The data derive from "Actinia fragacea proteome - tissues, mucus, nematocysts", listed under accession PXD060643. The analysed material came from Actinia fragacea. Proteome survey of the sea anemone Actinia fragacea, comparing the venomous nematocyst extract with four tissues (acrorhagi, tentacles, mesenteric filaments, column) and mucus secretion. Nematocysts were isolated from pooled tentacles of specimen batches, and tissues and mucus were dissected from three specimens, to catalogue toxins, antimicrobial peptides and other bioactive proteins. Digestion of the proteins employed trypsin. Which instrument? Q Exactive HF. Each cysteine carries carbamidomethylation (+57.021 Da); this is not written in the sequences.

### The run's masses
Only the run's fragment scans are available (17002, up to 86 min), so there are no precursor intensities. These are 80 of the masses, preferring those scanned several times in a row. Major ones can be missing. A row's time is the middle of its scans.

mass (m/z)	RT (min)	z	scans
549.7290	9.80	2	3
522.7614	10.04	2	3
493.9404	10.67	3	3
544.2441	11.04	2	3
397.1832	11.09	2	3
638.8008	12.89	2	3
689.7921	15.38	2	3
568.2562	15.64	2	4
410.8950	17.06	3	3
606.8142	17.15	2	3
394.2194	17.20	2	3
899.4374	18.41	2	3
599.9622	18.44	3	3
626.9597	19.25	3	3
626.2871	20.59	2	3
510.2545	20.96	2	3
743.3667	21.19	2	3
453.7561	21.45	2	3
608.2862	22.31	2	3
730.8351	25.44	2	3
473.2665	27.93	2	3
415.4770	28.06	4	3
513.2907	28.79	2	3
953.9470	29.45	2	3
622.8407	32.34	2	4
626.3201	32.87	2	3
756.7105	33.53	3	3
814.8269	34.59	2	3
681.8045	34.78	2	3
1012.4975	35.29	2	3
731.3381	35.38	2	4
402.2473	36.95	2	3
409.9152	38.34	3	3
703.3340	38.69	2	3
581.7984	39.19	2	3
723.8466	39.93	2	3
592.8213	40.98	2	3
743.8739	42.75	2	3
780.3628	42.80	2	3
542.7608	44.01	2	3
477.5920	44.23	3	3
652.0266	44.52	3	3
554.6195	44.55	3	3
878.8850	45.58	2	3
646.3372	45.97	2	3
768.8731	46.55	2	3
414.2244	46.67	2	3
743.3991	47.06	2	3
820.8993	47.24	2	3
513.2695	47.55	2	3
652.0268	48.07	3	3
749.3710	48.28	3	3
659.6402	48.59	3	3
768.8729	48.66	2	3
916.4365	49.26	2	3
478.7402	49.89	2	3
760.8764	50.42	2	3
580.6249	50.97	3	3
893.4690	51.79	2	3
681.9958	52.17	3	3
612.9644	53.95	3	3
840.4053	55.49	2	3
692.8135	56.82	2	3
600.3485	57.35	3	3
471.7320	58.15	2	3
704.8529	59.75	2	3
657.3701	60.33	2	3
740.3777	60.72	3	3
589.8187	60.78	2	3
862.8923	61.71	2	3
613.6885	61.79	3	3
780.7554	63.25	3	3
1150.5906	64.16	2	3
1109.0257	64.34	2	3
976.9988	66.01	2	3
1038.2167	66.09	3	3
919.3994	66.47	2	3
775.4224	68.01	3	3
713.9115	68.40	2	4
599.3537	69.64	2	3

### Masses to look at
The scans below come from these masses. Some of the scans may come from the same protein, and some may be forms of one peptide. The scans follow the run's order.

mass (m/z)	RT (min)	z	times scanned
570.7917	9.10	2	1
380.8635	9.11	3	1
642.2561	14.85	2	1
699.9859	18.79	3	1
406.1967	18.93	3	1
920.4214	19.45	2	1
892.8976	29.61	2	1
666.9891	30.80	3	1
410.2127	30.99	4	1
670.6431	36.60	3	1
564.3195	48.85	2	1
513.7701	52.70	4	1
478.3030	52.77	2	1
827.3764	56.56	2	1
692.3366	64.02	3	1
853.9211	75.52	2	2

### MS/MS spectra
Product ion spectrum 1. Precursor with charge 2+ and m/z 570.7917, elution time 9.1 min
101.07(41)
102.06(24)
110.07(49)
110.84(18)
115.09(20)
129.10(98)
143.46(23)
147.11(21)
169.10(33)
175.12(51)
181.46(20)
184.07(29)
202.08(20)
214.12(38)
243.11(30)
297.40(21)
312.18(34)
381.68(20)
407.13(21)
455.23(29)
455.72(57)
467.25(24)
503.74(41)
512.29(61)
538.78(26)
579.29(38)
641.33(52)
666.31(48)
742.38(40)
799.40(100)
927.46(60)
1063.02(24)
Matched peaks: 175.12 -> y1 +R; 312.18 -> y2 +H; 512.29 -> y4 +SL; 641.33 -> y5 +E; 742.38 -> y6 +T; 799.40 -> y7 +G; 927.46 -> y8 +Q; 214.12 -> b2 +VN; 455.23 -> y8-18^2+; 455.72 -> y8-17^2+; 243.11 -> int NQ; 101.07 -> Q immonium; 102.06 -> E immonium; 110.07 -> H immonium
Potential peptides:
1. VNQGTESLHR: 99%
From: Vesicle transport through interaction with t-SNAREs homolog 1B-like (LOC116302722, A0A6P8IM80, Actinia tenebrosa)

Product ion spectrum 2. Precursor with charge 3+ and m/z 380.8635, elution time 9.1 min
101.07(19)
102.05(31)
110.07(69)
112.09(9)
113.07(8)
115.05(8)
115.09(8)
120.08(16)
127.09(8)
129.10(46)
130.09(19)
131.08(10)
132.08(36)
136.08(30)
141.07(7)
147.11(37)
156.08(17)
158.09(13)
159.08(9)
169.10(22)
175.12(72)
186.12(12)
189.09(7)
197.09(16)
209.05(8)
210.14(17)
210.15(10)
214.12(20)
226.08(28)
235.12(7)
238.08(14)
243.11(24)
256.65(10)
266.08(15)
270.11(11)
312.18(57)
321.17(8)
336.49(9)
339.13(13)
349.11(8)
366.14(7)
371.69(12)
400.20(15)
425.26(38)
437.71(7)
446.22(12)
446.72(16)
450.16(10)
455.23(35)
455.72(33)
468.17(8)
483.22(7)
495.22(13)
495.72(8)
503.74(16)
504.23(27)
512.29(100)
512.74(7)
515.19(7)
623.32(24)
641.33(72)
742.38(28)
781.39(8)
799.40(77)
Same neutral mass as scan 1, at another charge and at about the same time. Shared peaks include scan 1's b2, y1, y2, y4, y5, y6 and y7.
Matched peaks: 175.12 -> y1 +R; 312.18 -> y2 +H; 425.26 -> y3 +L; 512.29 -> y4 +S; 256.65 -> y4^2+; 641.33 -> y5 +E; 321.17 -> y5^2+; 742.38 -> y6 +T; 371.69 -> y6^2+; 799.40 -> y7 +G; 400.20 -> y7^2+; 214.12 -> b2 +VN; 158.09 -> y1-17; 623.32 -> y5-18; 781.39 -> y7-18; 455.23 -> y8-18^2+; 455.72 -> y8-17^2+; 512.74 -> y9-17^2+; 197.09 -> b2-17; 483.22 -> b5-17; 186.12 -> a2; 131.08 -> int GT-28; 141.07 -> int GT-18; 159.08 -> int GT; 243.11 -> int NQ; 101.07 -> Q immonium; 102.05 -> E immonium; 110.07 -> H immonium; 112.09 -> R-17 immonium
Potential peptides:
1. VNQGTESLHR: 99%
From: Vesicle transport through interaction with t-SNAREs homolog 1B-like (LOC116302722, A0A6P8IM80, Actinia tenebrosa)

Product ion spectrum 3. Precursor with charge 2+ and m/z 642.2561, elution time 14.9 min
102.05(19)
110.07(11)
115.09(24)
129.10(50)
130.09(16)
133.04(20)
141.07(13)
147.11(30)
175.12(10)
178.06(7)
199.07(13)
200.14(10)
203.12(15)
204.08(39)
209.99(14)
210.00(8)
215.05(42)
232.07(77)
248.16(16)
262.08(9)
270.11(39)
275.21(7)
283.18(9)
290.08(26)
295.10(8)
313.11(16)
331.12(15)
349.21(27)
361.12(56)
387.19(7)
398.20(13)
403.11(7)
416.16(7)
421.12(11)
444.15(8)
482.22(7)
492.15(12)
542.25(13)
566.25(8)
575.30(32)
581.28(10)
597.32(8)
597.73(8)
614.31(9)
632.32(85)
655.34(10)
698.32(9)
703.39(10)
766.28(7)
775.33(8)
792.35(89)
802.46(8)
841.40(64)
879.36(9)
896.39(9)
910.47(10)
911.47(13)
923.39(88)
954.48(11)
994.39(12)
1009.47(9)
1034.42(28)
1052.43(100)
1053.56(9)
Matched peaks: 147.11 -> y1 +K; 248.16 -> y2 +T; 349.21 -> y3 +T; 575.30 -> y5 +PE; 632.32 -> y6 +G; 792.35 -> y7 +C; 923.39 -> y8 +M; 1052.43 -> y9 +E; 232.07 -> b2 +AC; 361.12 -> b3 +E; 492.15 -> b4 +M; 129.10 -> y1-18; 130.09 -> y1-17; 614.31 -> y6-18; 775.33 -> y7-17; 1034.42 -> y9-18; 597.73 -> y10-18^2+; 204.08 -> a2; 262.08 -> int CE-28; 290.08 -> int CE; 403.11 -> int CEM-18; 421.12 -> int CEM; 444.15 -> int CGPE; 102.05 -> E immonium; 133.04 -> C(cam) immonium
Potential peptides:
1. ACEMCGPETTK: 99%
From: Uncharacterized protein LOC116291117 (LOC116291117, A0A6P8HCD2, Actinia tenebrosa)
Probably mixed in: ESNIGELHEEK, 2+, precursor 642.81. Ions: 331.12 -> b3; 542.25 -> y4; 655.34 -> y5; 841.40 -> y7; 954.48 -> y8

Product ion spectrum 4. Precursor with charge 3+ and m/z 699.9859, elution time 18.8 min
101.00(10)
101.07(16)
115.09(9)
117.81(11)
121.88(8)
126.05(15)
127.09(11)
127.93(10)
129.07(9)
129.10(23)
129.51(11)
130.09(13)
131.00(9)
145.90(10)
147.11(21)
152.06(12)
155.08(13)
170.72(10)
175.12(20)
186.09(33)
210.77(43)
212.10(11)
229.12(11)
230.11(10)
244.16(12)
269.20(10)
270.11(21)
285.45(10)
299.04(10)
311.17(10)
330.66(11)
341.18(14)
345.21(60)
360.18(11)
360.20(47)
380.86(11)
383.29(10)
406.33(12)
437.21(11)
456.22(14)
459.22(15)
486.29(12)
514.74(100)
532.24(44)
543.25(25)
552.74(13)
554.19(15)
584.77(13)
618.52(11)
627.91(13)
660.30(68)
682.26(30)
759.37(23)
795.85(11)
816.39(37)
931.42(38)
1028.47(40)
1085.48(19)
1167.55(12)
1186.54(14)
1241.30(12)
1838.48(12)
Matched peaks: 175.12 -> y1 +R; 360.20 -> y3 +QG; 532.24 -> y5 +GD; 660.30 -> y6 +Q; 330.66 -> y6^2+; 759.37 -> y7 +V; 816.39 -> y8 +G; 931.42 -> y9 +N[Deamidated]; 1028.47 -> y10 +P; 514.74 -> y10^2+; 1085.48 -> y11 +G; 543.25 -> y11^2+; 1186.54 -> y12 +T; 186.09 -> b2 +GQ; 584.77 -> y12-18^2+; 270.11 -> b3-17; 127.09 -> int GP-28; 129.07 -> int AG; 155.08 -> int GP; 212.10 -> int QT-18; 230.11 -> int QT; 101.07 -> Q immonium
Potential peptides:
1. GQTGSQGPAGATGPN[Deamidated]GVQGDQGR: 90%
From: Collagen alpha-1(I) chain-like (LOC116295430, A0A6P8HUN6, Actinia tenebrosa)

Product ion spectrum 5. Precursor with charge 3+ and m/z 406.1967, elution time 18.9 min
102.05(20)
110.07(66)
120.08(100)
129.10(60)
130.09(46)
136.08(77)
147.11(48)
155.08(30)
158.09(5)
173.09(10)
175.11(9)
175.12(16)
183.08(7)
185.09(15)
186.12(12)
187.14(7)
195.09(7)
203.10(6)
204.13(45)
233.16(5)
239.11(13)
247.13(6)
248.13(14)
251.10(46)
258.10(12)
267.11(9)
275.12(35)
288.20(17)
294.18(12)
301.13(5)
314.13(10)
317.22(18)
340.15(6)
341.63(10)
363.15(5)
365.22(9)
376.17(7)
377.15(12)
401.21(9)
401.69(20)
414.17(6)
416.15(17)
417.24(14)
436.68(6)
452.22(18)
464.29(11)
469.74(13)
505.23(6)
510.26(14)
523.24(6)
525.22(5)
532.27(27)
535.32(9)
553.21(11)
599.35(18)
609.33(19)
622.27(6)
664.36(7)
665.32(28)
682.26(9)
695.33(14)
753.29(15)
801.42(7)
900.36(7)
Matched peaks: 147.11 -> y1 +K; 204.13 -> y2 +G; 317.22 -> y3 +L; 464.29 -> y4 +F; 535.32 -> y5 +A; 664.36 -> y6 +E; 801.42 -> y7 +H; 401.21 -> y7^2+; 469.74 -> y8^2+ +H; 416.15 -> b3 +DYH; 553.21 -> b4 +H; 682.26 -> b5 +E; 341.63 -> b5^2+; 753.29 -> b6 +A; 377.15 -> b6^2+; 900.36 -> b7 +F; 129.10 -> y1-18; 130.09 -> y1-17; 186.12 -> y2-18; 251.10 -> a2; 525.22 -> a4; 239.11 -> int HE-28; 247.13 -> int HH-28; 267.11 -> int HE; 275.12 -> int HH; 301.13 -> int YH; 102.05 -> E immonium; 110.07 -> H immonium; 120.08 -> F immonium; 136.08 -> Y immonium
Potential peptides:
1. DYHHEAFLGK: 99%
From: 45 kDa calcium-binding protein (LOC116293899, A0A6P8HX42, Actinia tenebrosa)

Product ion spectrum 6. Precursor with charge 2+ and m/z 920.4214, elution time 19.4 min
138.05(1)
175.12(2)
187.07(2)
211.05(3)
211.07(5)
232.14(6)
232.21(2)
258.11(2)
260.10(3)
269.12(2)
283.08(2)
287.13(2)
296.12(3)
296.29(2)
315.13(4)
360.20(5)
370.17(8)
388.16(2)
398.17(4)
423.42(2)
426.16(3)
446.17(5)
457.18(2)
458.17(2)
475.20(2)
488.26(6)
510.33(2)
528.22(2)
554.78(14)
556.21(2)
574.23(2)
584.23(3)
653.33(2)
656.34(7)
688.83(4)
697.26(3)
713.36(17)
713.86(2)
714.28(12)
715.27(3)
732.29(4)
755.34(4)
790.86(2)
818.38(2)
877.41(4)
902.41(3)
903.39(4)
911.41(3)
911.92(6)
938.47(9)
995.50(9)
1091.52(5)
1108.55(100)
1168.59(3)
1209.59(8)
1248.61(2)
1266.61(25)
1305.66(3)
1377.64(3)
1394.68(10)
Matched peaks: 175.12 -> y1 +R; 232.14 -> y2 +G; 360.20 -> y3 +Q; 488.26 -> y5 +GA; 656.34 -> y7 +PA; 713.36 -> y8 +G; 938.47 -> y10 +PQ; 995.50 -> y11 +G; 1108.55 -> y12 +P[Oxidation]; 554.78 -> y12^2+; 1209.59 -> y13 +T; 1266.61 -> y14 +G; 1394.68 -> y15 +Q; 187.07 -> b2 +GE; 258.11 -> b3 +A; 315.13 -> b4 +G; 446.17 -> b5 +M; 574.23 -> b6 +Q; 732.29 -> b8 +GT; 1091.52 -> y12-17; 1248.61 -> y14-18; 1377.64 -> y15-17; 688.83 -> y15-18^2+; 818.38 -> y18-18^2+; 556.21 -> b6-18; 714.28 -> b8-18; 715.27 -> b8-17; 287.13 -> a4; 911.41 -> prec-18^2+; 260.10 -> int MQ; 388.16 -> int AGMQ; 911.92 -> prec-18^2+ 13C
Potential peptides:
1. GEAGMQGTP[Oxidation]GPQGPAGAQGR: 99%
From: Collagen alpha-1(I) chain-like (LOC116295430, A0A6P8HUN6, Actinia tenebrosa)

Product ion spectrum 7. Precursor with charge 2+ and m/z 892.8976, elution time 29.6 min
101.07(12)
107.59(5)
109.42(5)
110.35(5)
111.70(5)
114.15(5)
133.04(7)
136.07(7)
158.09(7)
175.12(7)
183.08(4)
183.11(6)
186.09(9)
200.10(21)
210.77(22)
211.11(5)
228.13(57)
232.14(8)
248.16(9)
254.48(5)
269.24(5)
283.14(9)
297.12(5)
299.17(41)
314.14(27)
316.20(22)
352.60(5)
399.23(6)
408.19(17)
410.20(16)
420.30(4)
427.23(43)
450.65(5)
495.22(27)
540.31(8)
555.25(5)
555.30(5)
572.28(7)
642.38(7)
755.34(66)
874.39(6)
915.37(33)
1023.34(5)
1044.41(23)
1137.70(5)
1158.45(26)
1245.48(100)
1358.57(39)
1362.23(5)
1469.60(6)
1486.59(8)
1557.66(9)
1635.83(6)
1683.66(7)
Matched peaks: 248.16 -> y2 +TK; 408.19 -> y3 +C; 495.22 -> y4 +S; 755.34 -> y6 +PY; 915.37 -> y7 +C; 1044.41 -> y8 +E; 1158.45 -> y9 +N; 1245.48 -> y10 +S; 1358.57 -> y11 +I; 1557.66 -> y13 +AQ; 228.13 -> b2 +IN; 299.17 -> b3 +A; 427.23 -> b4 +Q; 540.31 -> b5 +I; 1469.60 -> y12-17; 211.11 -> b2-17; 410.20 -> b4-17; 399.23 -> a4; 158.09 -> int NA-28; 186.09 -> int NA; 200.10 -> int AQ; 314.14 -> int NAQ; 101.07 -> Q immonium; 133.04 -> C(cam) immonium; 136.07 -> Y immonium
Potential peptides:
1. INAQISNECPYSCTK: 99%
From: Uncharacterized protein LOC116291117 (LOC116291117, A0A6P8HCD2, Actinia tenebrosa)

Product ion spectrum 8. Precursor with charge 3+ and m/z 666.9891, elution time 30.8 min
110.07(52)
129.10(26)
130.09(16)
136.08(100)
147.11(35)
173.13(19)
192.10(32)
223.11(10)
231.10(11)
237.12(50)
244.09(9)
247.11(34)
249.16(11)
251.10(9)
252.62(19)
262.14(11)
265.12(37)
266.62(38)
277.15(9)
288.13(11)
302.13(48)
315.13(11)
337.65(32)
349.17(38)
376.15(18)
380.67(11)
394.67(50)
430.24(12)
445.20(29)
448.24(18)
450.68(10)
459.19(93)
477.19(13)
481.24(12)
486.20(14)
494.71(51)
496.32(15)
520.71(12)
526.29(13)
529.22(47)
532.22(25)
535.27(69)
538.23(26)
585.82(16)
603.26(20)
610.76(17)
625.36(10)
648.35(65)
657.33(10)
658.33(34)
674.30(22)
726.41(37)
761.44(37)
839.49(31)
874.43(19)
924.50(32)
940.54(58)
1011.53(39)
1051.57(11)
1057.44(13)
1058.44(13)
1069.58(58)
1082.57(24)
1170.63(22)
Matched peaks: 147.11 -> y1 +K; 262.14 -> y2 +D; 349.17 -> y3 +S; 448.24 -> y4 +V; 535.27 -> y5 +S; 648.35 -> y6 +I; 761.44 -> y7 +L; 924.50 -> y8 +Y; 1011.53 -> y9 +S; 1082.57 -> y10 +A; 532.22 -> b4; 266.62 -> b4^2+; 603.26 -> b5 +A; 302.13 -> b5^2+; 674.30 -> b6 +A; 337.65 -> b6^2+; 394.67 -> b7^2+ +N; 459.19 -> b8^2+ +E; 494.71 -> b9^2+ +A; 538.23 -> b10^2+ +S; 129.10 -> y1-18; 130.09 -> y1-17; 450.68 -> b8-17^2+; 486.20 -> b9-17^2+; 1057.44 -> b10-18; 529.22 -> b10-18^2+; 610.76 -> b11-18^2+; 223.11 -> int SY-28; 244.09 -> int NE; 249.16 -> int YL-28; 251.10 -> int SY; 277.15 -> int YL; 315.13 -> int ANE; 110.07 -> H immonium; 136.08 -> Y immonium; 1058.44 -> b10-18 13C
Potential peptides:
1. HEQHAANEASYLISVSDK: 99%
From: 45 kDa calcium-binding protein (LOC116293899, A0A6P8HX42, Actinia tenebrosa)

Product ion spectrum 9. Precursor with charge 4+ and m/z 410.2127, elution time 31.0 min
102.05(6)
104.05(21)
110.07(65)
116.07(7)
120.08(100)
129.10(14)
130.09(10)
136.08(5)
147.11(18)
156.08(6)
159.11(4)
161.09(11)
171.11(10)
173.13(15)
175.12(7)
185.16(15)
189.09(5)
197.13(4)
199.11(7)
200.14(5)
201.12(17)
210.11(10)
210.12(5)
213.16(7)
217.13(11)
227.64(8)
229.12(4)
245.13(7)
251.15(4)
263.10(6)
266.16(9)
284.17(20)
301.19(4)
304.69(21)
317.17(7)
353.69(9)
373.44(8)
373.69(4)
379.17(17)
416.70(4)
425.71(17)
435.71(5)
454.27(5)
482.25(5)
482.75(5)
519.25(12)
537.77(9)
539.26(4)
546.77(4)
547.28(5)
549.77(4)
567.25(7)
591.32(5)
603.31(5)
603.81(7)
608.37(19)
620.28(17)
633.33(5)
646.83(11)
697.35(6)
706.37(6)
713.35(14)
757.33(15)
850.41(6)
Matched peaks: 147.11 -> y1 +K; 284.17 -> y2 +H; 454.27 -> y4 +AV; 227.64 -> y4^2+; 713.35 -> y7 +GSD; 850.41 -> y8 +H; 425.71 -> y8^2+; 482.25 -> y9^2+ +L; 546.77 -> y10^2+ +E; 603.31 -> y11^2+ +L; 646.83 -> y12^2+ +S; 697.35 -> y13^2+ +T; 373.44 -> y14^4+ +P; 245.13 -> b2 +FP; 129.10 -> y1-18; 130.09 -> y1-17; 266.16 -> y2-18; 416.70 -> y8-18^2+; 537.77 -> y10-18^2+; 217.13 -> a2; 161.09 -> int TS-28; 171.11 -> int AV; 173.13 -> int SL-28; 189.09 -> int TS; 199.11 -> int PT; 201.12 -> int SL; 251.15 -> int LH; 102.05 -> E immonium; 110.07 -> H immonium; 120.08 -> F immonium; 373.69 -> y14^4+ 13C; 482.75 -> y9^2+ 13C; 547.28 -> y10^2+ 13C; 603.81 -> y11^2+ 13C
Potential peptides:
1. FPTSLELHGSDAVHK: 99%
From: Mitochondrial enolase superfamily member 1 (LOC116297186, A0A6P8HXY0, Actinia tenebrosa)

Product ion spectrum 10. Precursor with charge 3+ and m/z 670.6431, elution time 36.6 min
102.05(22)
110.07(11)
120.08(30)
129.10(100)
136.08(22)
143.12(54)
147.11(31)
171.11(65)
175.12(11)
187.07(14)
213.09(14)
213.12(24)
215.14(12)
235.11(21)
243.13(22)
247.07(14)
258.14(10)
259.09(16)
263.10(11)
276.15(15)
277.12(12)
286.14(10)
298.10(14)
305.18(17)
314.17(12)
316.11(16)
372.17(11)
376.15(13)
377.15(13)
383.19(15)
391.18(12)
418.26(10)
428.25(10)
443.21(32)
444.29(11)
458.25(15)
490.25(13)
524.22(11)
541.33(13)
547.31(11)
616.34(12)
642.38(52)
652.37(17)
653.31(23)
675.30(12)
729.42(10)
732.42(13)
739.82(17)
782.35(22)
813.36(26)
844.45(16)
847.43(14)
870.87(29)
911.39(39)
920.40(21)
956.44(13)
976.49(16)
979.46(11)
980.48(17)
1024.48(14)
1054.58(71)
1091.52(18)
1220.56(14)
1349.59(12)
Matched peaks: 147.11 -> y1 +K; 305.18 -> y3 +SA; 418.26 -> y4 +I; 547.31 -> y5 +E; 732.42 -> y7 +GK; 976.49 -> y9 +DE; 1091.52 -> y10 +D; 1220.56 -> y11 +E; 1349.59 -> y12 +E; 675.30 -> y12^2+; 739.82 -> y13^2+ +E; 813.36 -> y14^2+ +F; 870.87 -> y15^2+ +D; 920.40 -> y16^2+ +V; 171.11 -> b2 +VA; 129.10 -> y1-18; 844.45 -> y8-17; 911.39 -> y16-18^2+; 143.12 -> a2; 286.14 -> int AVD; 428.25 -> int GKEI; 102.05 -> E immonium; 120.08 -> F immonium
Potential peptides:
1. VAVDFEEEDDEGKEISAK: 99%
From: Uncharacterized protein LOC116291117 (LOC116291117, A0A6P8HCD2, Actinia tenebrosa)
Probably mixed in: EGEIEEYVDEK, 2+, precursor 670.30. Ions: 187.07 -> b2; 276.15 -> y2; 316.11 -> b3; 391.18 -> y3; 490.25 -> y4; 653.31 -> y5; 782.35 -> y6; 1024.48 -> y8

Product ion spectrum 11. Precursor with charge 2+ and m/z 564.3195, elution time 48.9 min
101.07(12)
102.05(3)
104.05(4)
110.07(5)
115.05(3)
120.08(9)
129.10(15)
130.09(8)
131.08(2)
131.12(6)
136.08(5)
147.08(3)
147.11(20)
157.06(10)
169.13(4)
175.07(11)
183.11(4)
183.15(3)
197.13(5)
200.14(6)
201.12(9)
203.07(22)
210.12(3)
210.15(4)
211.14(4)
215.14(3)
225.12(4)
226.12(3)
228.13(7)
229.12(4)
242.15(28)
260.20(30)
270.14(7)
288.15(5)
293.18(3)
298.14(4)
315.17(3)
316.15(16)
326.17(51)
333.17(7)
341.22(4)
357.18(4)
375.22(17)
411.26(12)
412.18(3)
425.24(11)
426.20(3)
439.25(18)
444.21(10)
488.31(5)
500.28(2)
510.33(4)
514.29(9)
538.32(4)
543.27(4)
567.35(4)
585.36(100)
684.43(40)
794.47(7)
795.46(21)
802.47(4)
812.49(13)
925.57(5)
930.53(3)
Matched peaks: 147.11 -> y1 +K; 260.20 -> y2 +I; 375.22 -> y3 +D; 488.31 -> y4 +L; 585.36 -> y5 +P; 293.18 -> y5^2+; 684.43 -> y6 +V; 812.49 -> y7 +Q; 925.57 -> y8 +I; 203.07 -> b2 +SD; 316.15 -> b3 +I; 444.21 -> b4 +Q; 543.27 -> b5 +V; 129.10 -> y1-18; 130.09 -> y1-17; 567.35 -> y5-18; 794.47 -> y7-18; 795.46 -> y7-17; 298.14 -> b3-18; 426.20 -> b4-18; 175.07 -> a2; 288.15 -> a3; 169.13 -> int VP-28; 183.15 -> int PL-28; 197.13 -> int VP; 200.14 -> int QV-28; 201.12 -> int DI-28; 211.14 -> int PL; 228.13 -> int QV; 229.12 -> int DI; 242.15 -> int IQ; 326.17 -> int PLD; 341.22 -> int IQV; 357.18 -> int DIQ; 425.24 -> int VPLD; 439.25 -> int PLDI; 101.07 -> Q immonium
Potential peptides:
1. SDIQVPLDIK: 99%
From: Actin-binding LIM protein 3-like (LOC116301977, A0A6P8IJP9, Actinia tenebrosa)

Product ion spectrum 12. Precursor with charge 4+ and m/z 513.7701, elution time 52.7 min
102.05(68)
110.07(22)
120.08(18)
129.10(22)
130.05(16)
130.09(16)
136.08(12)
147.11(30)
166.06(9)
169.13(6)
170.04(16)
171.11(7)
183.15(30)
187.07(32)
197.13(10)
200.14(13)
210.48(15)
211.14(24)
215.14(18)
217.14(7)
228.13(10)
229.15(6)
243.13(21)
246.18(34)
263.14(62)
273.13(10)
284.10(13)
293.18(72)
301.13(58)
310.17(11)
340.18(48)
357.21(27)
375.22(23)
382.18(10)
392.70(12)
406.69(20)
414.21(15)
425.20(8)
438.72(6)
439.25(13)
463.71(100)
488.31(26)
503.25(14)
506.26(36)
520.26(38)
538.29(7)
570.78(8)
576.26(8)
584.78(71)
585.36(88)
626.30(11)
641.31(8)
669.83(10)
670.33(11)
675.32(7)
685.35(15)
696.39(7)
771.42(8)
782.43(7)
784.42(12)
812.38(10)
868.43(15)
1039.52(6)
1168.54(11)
Matched peaks: 147.11 -> y1 +K; 246.18 -> y2 +V; 375.22 -> y3 +E; 488.31 -> y4 +I; 585.36 -> y5 +P; 293.18 -> y5^2+; 771.42 -> y7 +GE; 301.13 -> b2 +YH; 414.21 -> b3 +L; 675.32 -> b5 +NF; 812.38 -> b6 +H; 406.69 -> b6^2+; 463.71 -> b7^2+ +N; 520.26 -> b8^2+ +I; 1168.54 -> b9 +E; 584.78 -> b9^2+; 641.31 -> b10^2+ +I; 669.83 -> b11^2+ +G; 129.10 -> y1-18; 130.09 -> y1-17; 229.15 -> y2-17; 357.21 -> y3-18; 696.39 -> y6-18; 576.26 -> b9-17^2+; 273.13 -> a2; 171.11 -> int IG; 183.15 -> int PI-28; 187.07 -> int GE; 200.14 -> int LN-28; 211.14 -> int PI; 215.14 -> int IE-28; 228.13 -> int LN; 243.13 -> int IE; 340.18 -> int EPI; 439.25 -> int PIEV; 102.05 -> E immonium; 110.07 -> H immonium; 120.08 -> F immonium; 136.08 -> Y immonium; 670.33 -> b11^2+ 13C
Potential peptides:
1. YHLNFHNIEIGEPIEVK: 99%
From: Proteasome subunit beta (LOC116299225, A0A6P8I584, Actinia tenebrosa)

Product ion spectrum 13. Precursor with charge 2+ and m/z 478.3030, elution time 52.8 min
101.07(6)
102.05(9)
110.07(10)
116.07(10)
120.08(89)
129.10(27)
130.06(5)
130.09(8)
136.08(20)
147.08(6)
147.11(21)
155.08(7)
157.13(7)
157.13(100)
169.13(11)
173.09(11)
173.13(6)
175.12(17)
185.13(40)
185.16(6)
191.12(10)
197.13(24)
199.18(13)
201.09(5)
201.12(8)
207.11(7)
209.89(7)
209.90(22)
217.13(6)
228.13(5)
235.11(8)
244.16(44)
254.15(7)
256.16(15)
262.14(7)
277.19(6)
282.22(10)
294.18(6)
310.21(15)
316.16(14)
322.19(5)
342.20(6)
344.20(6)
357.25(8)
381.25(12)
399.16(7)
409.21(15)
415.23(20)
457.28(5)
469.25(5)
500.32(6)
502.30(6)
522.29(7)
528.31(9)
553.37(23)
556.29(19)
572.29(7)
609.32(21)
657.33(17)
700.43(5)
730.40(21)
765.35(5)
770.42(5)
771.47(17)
Matched peaks: 147.11 -> y1 +K; 244.16 -> y2 +P; 357.25 -> y3 +I; 553.37 -> y5 +PV; 277.19 -> y5^2+; 700.43 -> y6 +F; 771.47 -> y7 +A; 185.13 -> b2 +AI; 256.16 -> b3 +A; 129.10 -> y1-18; 130.09 -> y1-17; 157.13 -> a2; 169.13 -> int PV-28; 197.13 -> int PV; 310.21 -> int PVI; 316.16 -> int AFP; 344.20 -> int FPV; 415.23 -> int AFPV; 457.28 -> int FPVI; 120.08 -> F immonium
Potential peptides:
1. AIAFPVIPK: 99%
From: CD109 antigen-like (LOC116297833, A0A6P8I3B9, Actinia tenebrosa)

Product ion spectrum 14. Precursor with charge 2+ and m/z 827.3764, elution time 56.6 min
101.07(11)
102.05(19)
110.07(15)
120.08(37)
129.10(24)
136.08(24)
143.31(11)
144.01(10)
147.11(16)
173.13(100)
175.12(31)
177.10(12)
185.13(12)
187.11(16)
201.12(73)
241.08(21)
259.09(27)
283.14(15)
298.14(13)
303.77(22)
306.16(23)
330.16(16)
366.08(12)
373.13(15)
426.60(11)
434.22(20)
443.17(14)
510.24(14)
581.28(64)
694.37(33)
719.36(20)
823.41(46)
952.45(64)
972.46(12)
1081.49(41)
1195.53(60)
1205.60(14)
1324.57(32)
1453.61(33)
Matched peaks: 175.12 -> y1 +R; 306.16 -> y2 +M; 434.22 -> y3 +Q; 581.28 -> y4 +F; 694.37 -> y5 +I; 823.41 -> y6 +E; 952.45 -> y7 +E; 1081.49 -> y8 +E; 1195.53 -> y9 +N; 1324.57 -> y10 +E; 1453.61 -> y11 +E; 201.12 -> b2 +SL; 330.16 -> b3 +E; 173.13 -> a2; 241.08 -> int EE-18; 259.09 -> int EE; 373.13 -> int EEN; 101.07 -> Q immonium; 102.05 -> E immonium; 120.08 -> F immonium
Potential peptides:
1. SLEENEEEIFQMR: 99%
From: Ran-specific GTPase-activating protein-like (LOC116296877, A0A6P8HZZ7, Actinia tenebrosa)

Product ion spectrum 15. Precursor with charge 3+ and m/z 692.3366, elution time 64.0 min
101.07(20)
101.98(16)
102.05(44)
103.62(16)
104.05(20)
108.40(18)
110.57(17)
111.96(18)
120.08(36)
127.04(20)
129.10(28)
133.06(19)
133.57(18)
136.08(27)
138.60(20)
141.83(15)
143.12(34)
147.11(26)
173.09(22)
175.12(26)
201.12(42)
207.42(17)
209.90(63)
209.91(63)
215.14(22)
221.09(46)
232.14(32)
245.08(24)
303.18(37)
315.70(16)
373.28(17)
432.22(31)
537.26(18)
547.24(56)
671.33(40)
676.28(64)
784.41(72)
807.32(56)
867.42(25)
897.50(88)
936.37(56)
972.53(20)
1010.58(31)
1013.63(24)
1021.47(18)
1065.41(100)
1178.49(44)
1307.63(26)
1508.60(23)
Matched peaks: 175.12 -> y1 +R; 232.14 -> y2 +G; 303.18 -> y3 +A; 432.22 -> y4 +E; 547.24 -> y5 +D; 676.28 -> y6 +E; 807.32 -> y7 +M; 936.37 -> y8 +E; 1065.41 -> y9 +E; 1178.49 -> y10 +I; 671.33 -> b6; 784.41 -> b7 +L; 897.50 -> b8 +L; 1010.58 -> b9 +I; 245.08 -> int ED; 102.05 -> E immonium; 104.05 -> M immonium
Potential peptides:
1. KIEDANLLIEEMEDEAGR: 99%
From: Vesicle transport through interaction with t-SNAREs homolog 1B-like (LOC116302722, A0A6P8IM80, Actinia tenebrosa)

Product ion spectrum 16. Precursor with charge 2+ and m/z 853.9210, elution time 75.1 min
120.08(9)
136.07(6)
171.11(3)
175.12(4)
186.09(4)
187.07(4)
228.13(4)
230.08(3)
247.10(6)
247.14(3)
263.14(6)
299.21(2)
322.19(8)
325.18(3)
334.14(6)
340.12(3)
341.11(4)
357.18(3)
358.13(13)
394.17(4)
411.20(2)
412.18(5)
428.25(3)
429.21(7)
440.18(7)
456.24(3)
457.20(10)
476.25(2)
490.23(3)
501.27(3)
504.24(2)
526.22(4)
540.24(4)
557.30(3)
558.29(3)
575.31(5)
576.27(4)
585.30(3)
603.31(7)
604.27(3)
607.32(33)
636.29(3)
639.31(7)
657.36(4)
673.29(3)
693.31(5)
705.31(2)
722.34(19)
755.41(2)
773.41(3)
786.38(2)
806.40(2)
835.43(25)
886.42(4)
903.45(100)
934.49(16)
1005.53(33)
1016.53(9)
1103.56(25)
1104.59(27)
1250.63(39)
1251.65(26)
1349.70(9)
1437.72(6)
Matched peaks: 175.12 -> y1 +R; 636.29 -> y5; 693.31 -> y6 +G; 806.40 -> y7 +L; 903.45 -> y8 +P; 1016.53 -> y9 +I; 1103.56 -> y10 +S; 1250.63 -> y11 +F; 1349.70 -> y12 +V; 230.08 -> b3 +N[Deamidated]GG; 358.13 -> b4 +Q; 457.20 -> b5 +V; 604.27 -> b6 +F; 886.42 -> y8-17; 340.12 -> b4-18; 341.11 -> b4-17; 440.18 -> b5-17; 673.29 -> b7-18; 786.38 -> b8-18; 429.21 -> a5; 576.27 -> a6; 171.11 -> int LG; 186.09 -> int GQ; 228.13 -> int QV; 247.14 -> int VF; 325.18 -> int PLGG; 120.08 -> F immonium
Potential peptides:
1. N[Deamidated]GGQVFSIPLGGMCIR: 95%
From: Proteasome subunit beta (LOC116299225, A0A6P8I584, Actinia tenebrosa)

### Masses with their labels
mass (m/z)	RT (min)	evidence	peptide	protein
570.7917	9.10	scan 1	VNQGTESLHR	Vesicle transport through interaction with t-SNAREs homolog 1B-like (A0A6P8IM80)
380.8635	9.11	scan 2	VNQGTESLHR	Vesicle transport through interaction with t-SNAREs homolog 1B-like (A0A6P8IM80)
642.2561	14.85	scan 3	ACEMCGPETTK	Uncharacterized protein LOC116291117 (A0A6P8HCD2)
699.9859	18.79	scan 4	GQTGSQGPAGATGPN[Deamidated]GVQGDQGR	Collagen alpha-1(I) chain-like (A0A6P8HUN6)
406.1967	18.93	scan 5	DYHHEAFLGK	45 kDa calcium-binding protein (A0A6P8HX42)
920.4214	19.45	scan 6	GEAGMQGTP[Oxidation]GPQGPAGAQGR	Collagen alpha-1(I) chain-like (A0A6P8HUN6)
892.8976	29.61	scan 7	INAQISNECPYSCTK	Uncharacterized protein LOC116291117 (A0A6P8HCD2)
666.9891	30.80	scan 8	HEQHAANEASYLISVSDK	45 kDa calcium-binding protein (A0A6P8HX42)
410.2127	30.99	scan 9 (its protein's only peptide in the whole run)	FPTSLELHGSDAVHK	Mitochondrial enolase superfamily member 1 (A0A6P8HXY0) (rests on one peptide)
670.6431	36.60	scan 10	VAVDFEEEDDEGKEISAK	Uncharacterized protein LOC116291117 (A0A6P8HCD2)
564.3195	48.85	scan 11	SDIQVPLDIK	Actin-binding LIM protein 3-like (A0A6P8IJP9)
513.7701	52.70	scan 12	YHLNFHNIEIGEPIEVK	Proteasome subunit beta (A0A6P8I584)
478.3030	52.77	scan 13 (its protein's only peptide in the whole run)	AIAFPVIPK	CD109 antigen-like (A0A6P8I3B9) (rests on one peptide)
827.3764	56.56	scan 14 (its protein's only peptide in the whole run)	SLEENEEEIFQMR	Ran-specific GTPase-activating protein-like (A0A6P8HZZ7) (rests on one peptide)
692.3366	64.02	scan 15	KIEDANLLIEEMEDEAGR	Vesicle transport through interaction with t-SNAREs homolog 1B-like (A0A6P8IM80)
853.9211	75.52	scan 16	N[Deamidated]GGQVFSIPLGGMCIR	Proteasome subunit beta (A0A6P8I584)

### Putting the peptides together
- Scans 1, 2 and 15: 2 peptides of Vesicle transport through interaction with t-SNAREs homolog 1B-like (LOC116302722, A0A6P8IM80, Actinia tenebrosa). These scans cover residues 46-63 and 119-128 of its 220 residues.
- Scans 3, 7 and 10: 3 peptides of Uncharacterized protein LOC116291117 (LOC116291117, A0A6P8HCD2, Actinia tenebrosa). These scans cover residues 27-44, 132-142 and 338-352 of its 1418 residues.
- Scans 4 and 6: 2 peptides of Collagen alpha-1(I) chain-like (LOC116295430, A0A6P8HUN6, Actinia tenebrosa). These scans cover residues 327-349 and 633-652 of its 1457 residues.
- Scans 5 and 8: 2 peptides of 45 kDa calcium-binding protein (LOC116293899, A0A6P8HX42, Actinia tenebrosa). These scans cover residues 78-87 and 302-319 of its 353 residues.
- Scans 12 and 16: 2 peptides of Proteasome subunit beta (LOC116299225, A0A6P8I584, Actinia tenebrosa). These scans cover residues 89-105 and 135-150 of its 228 residues.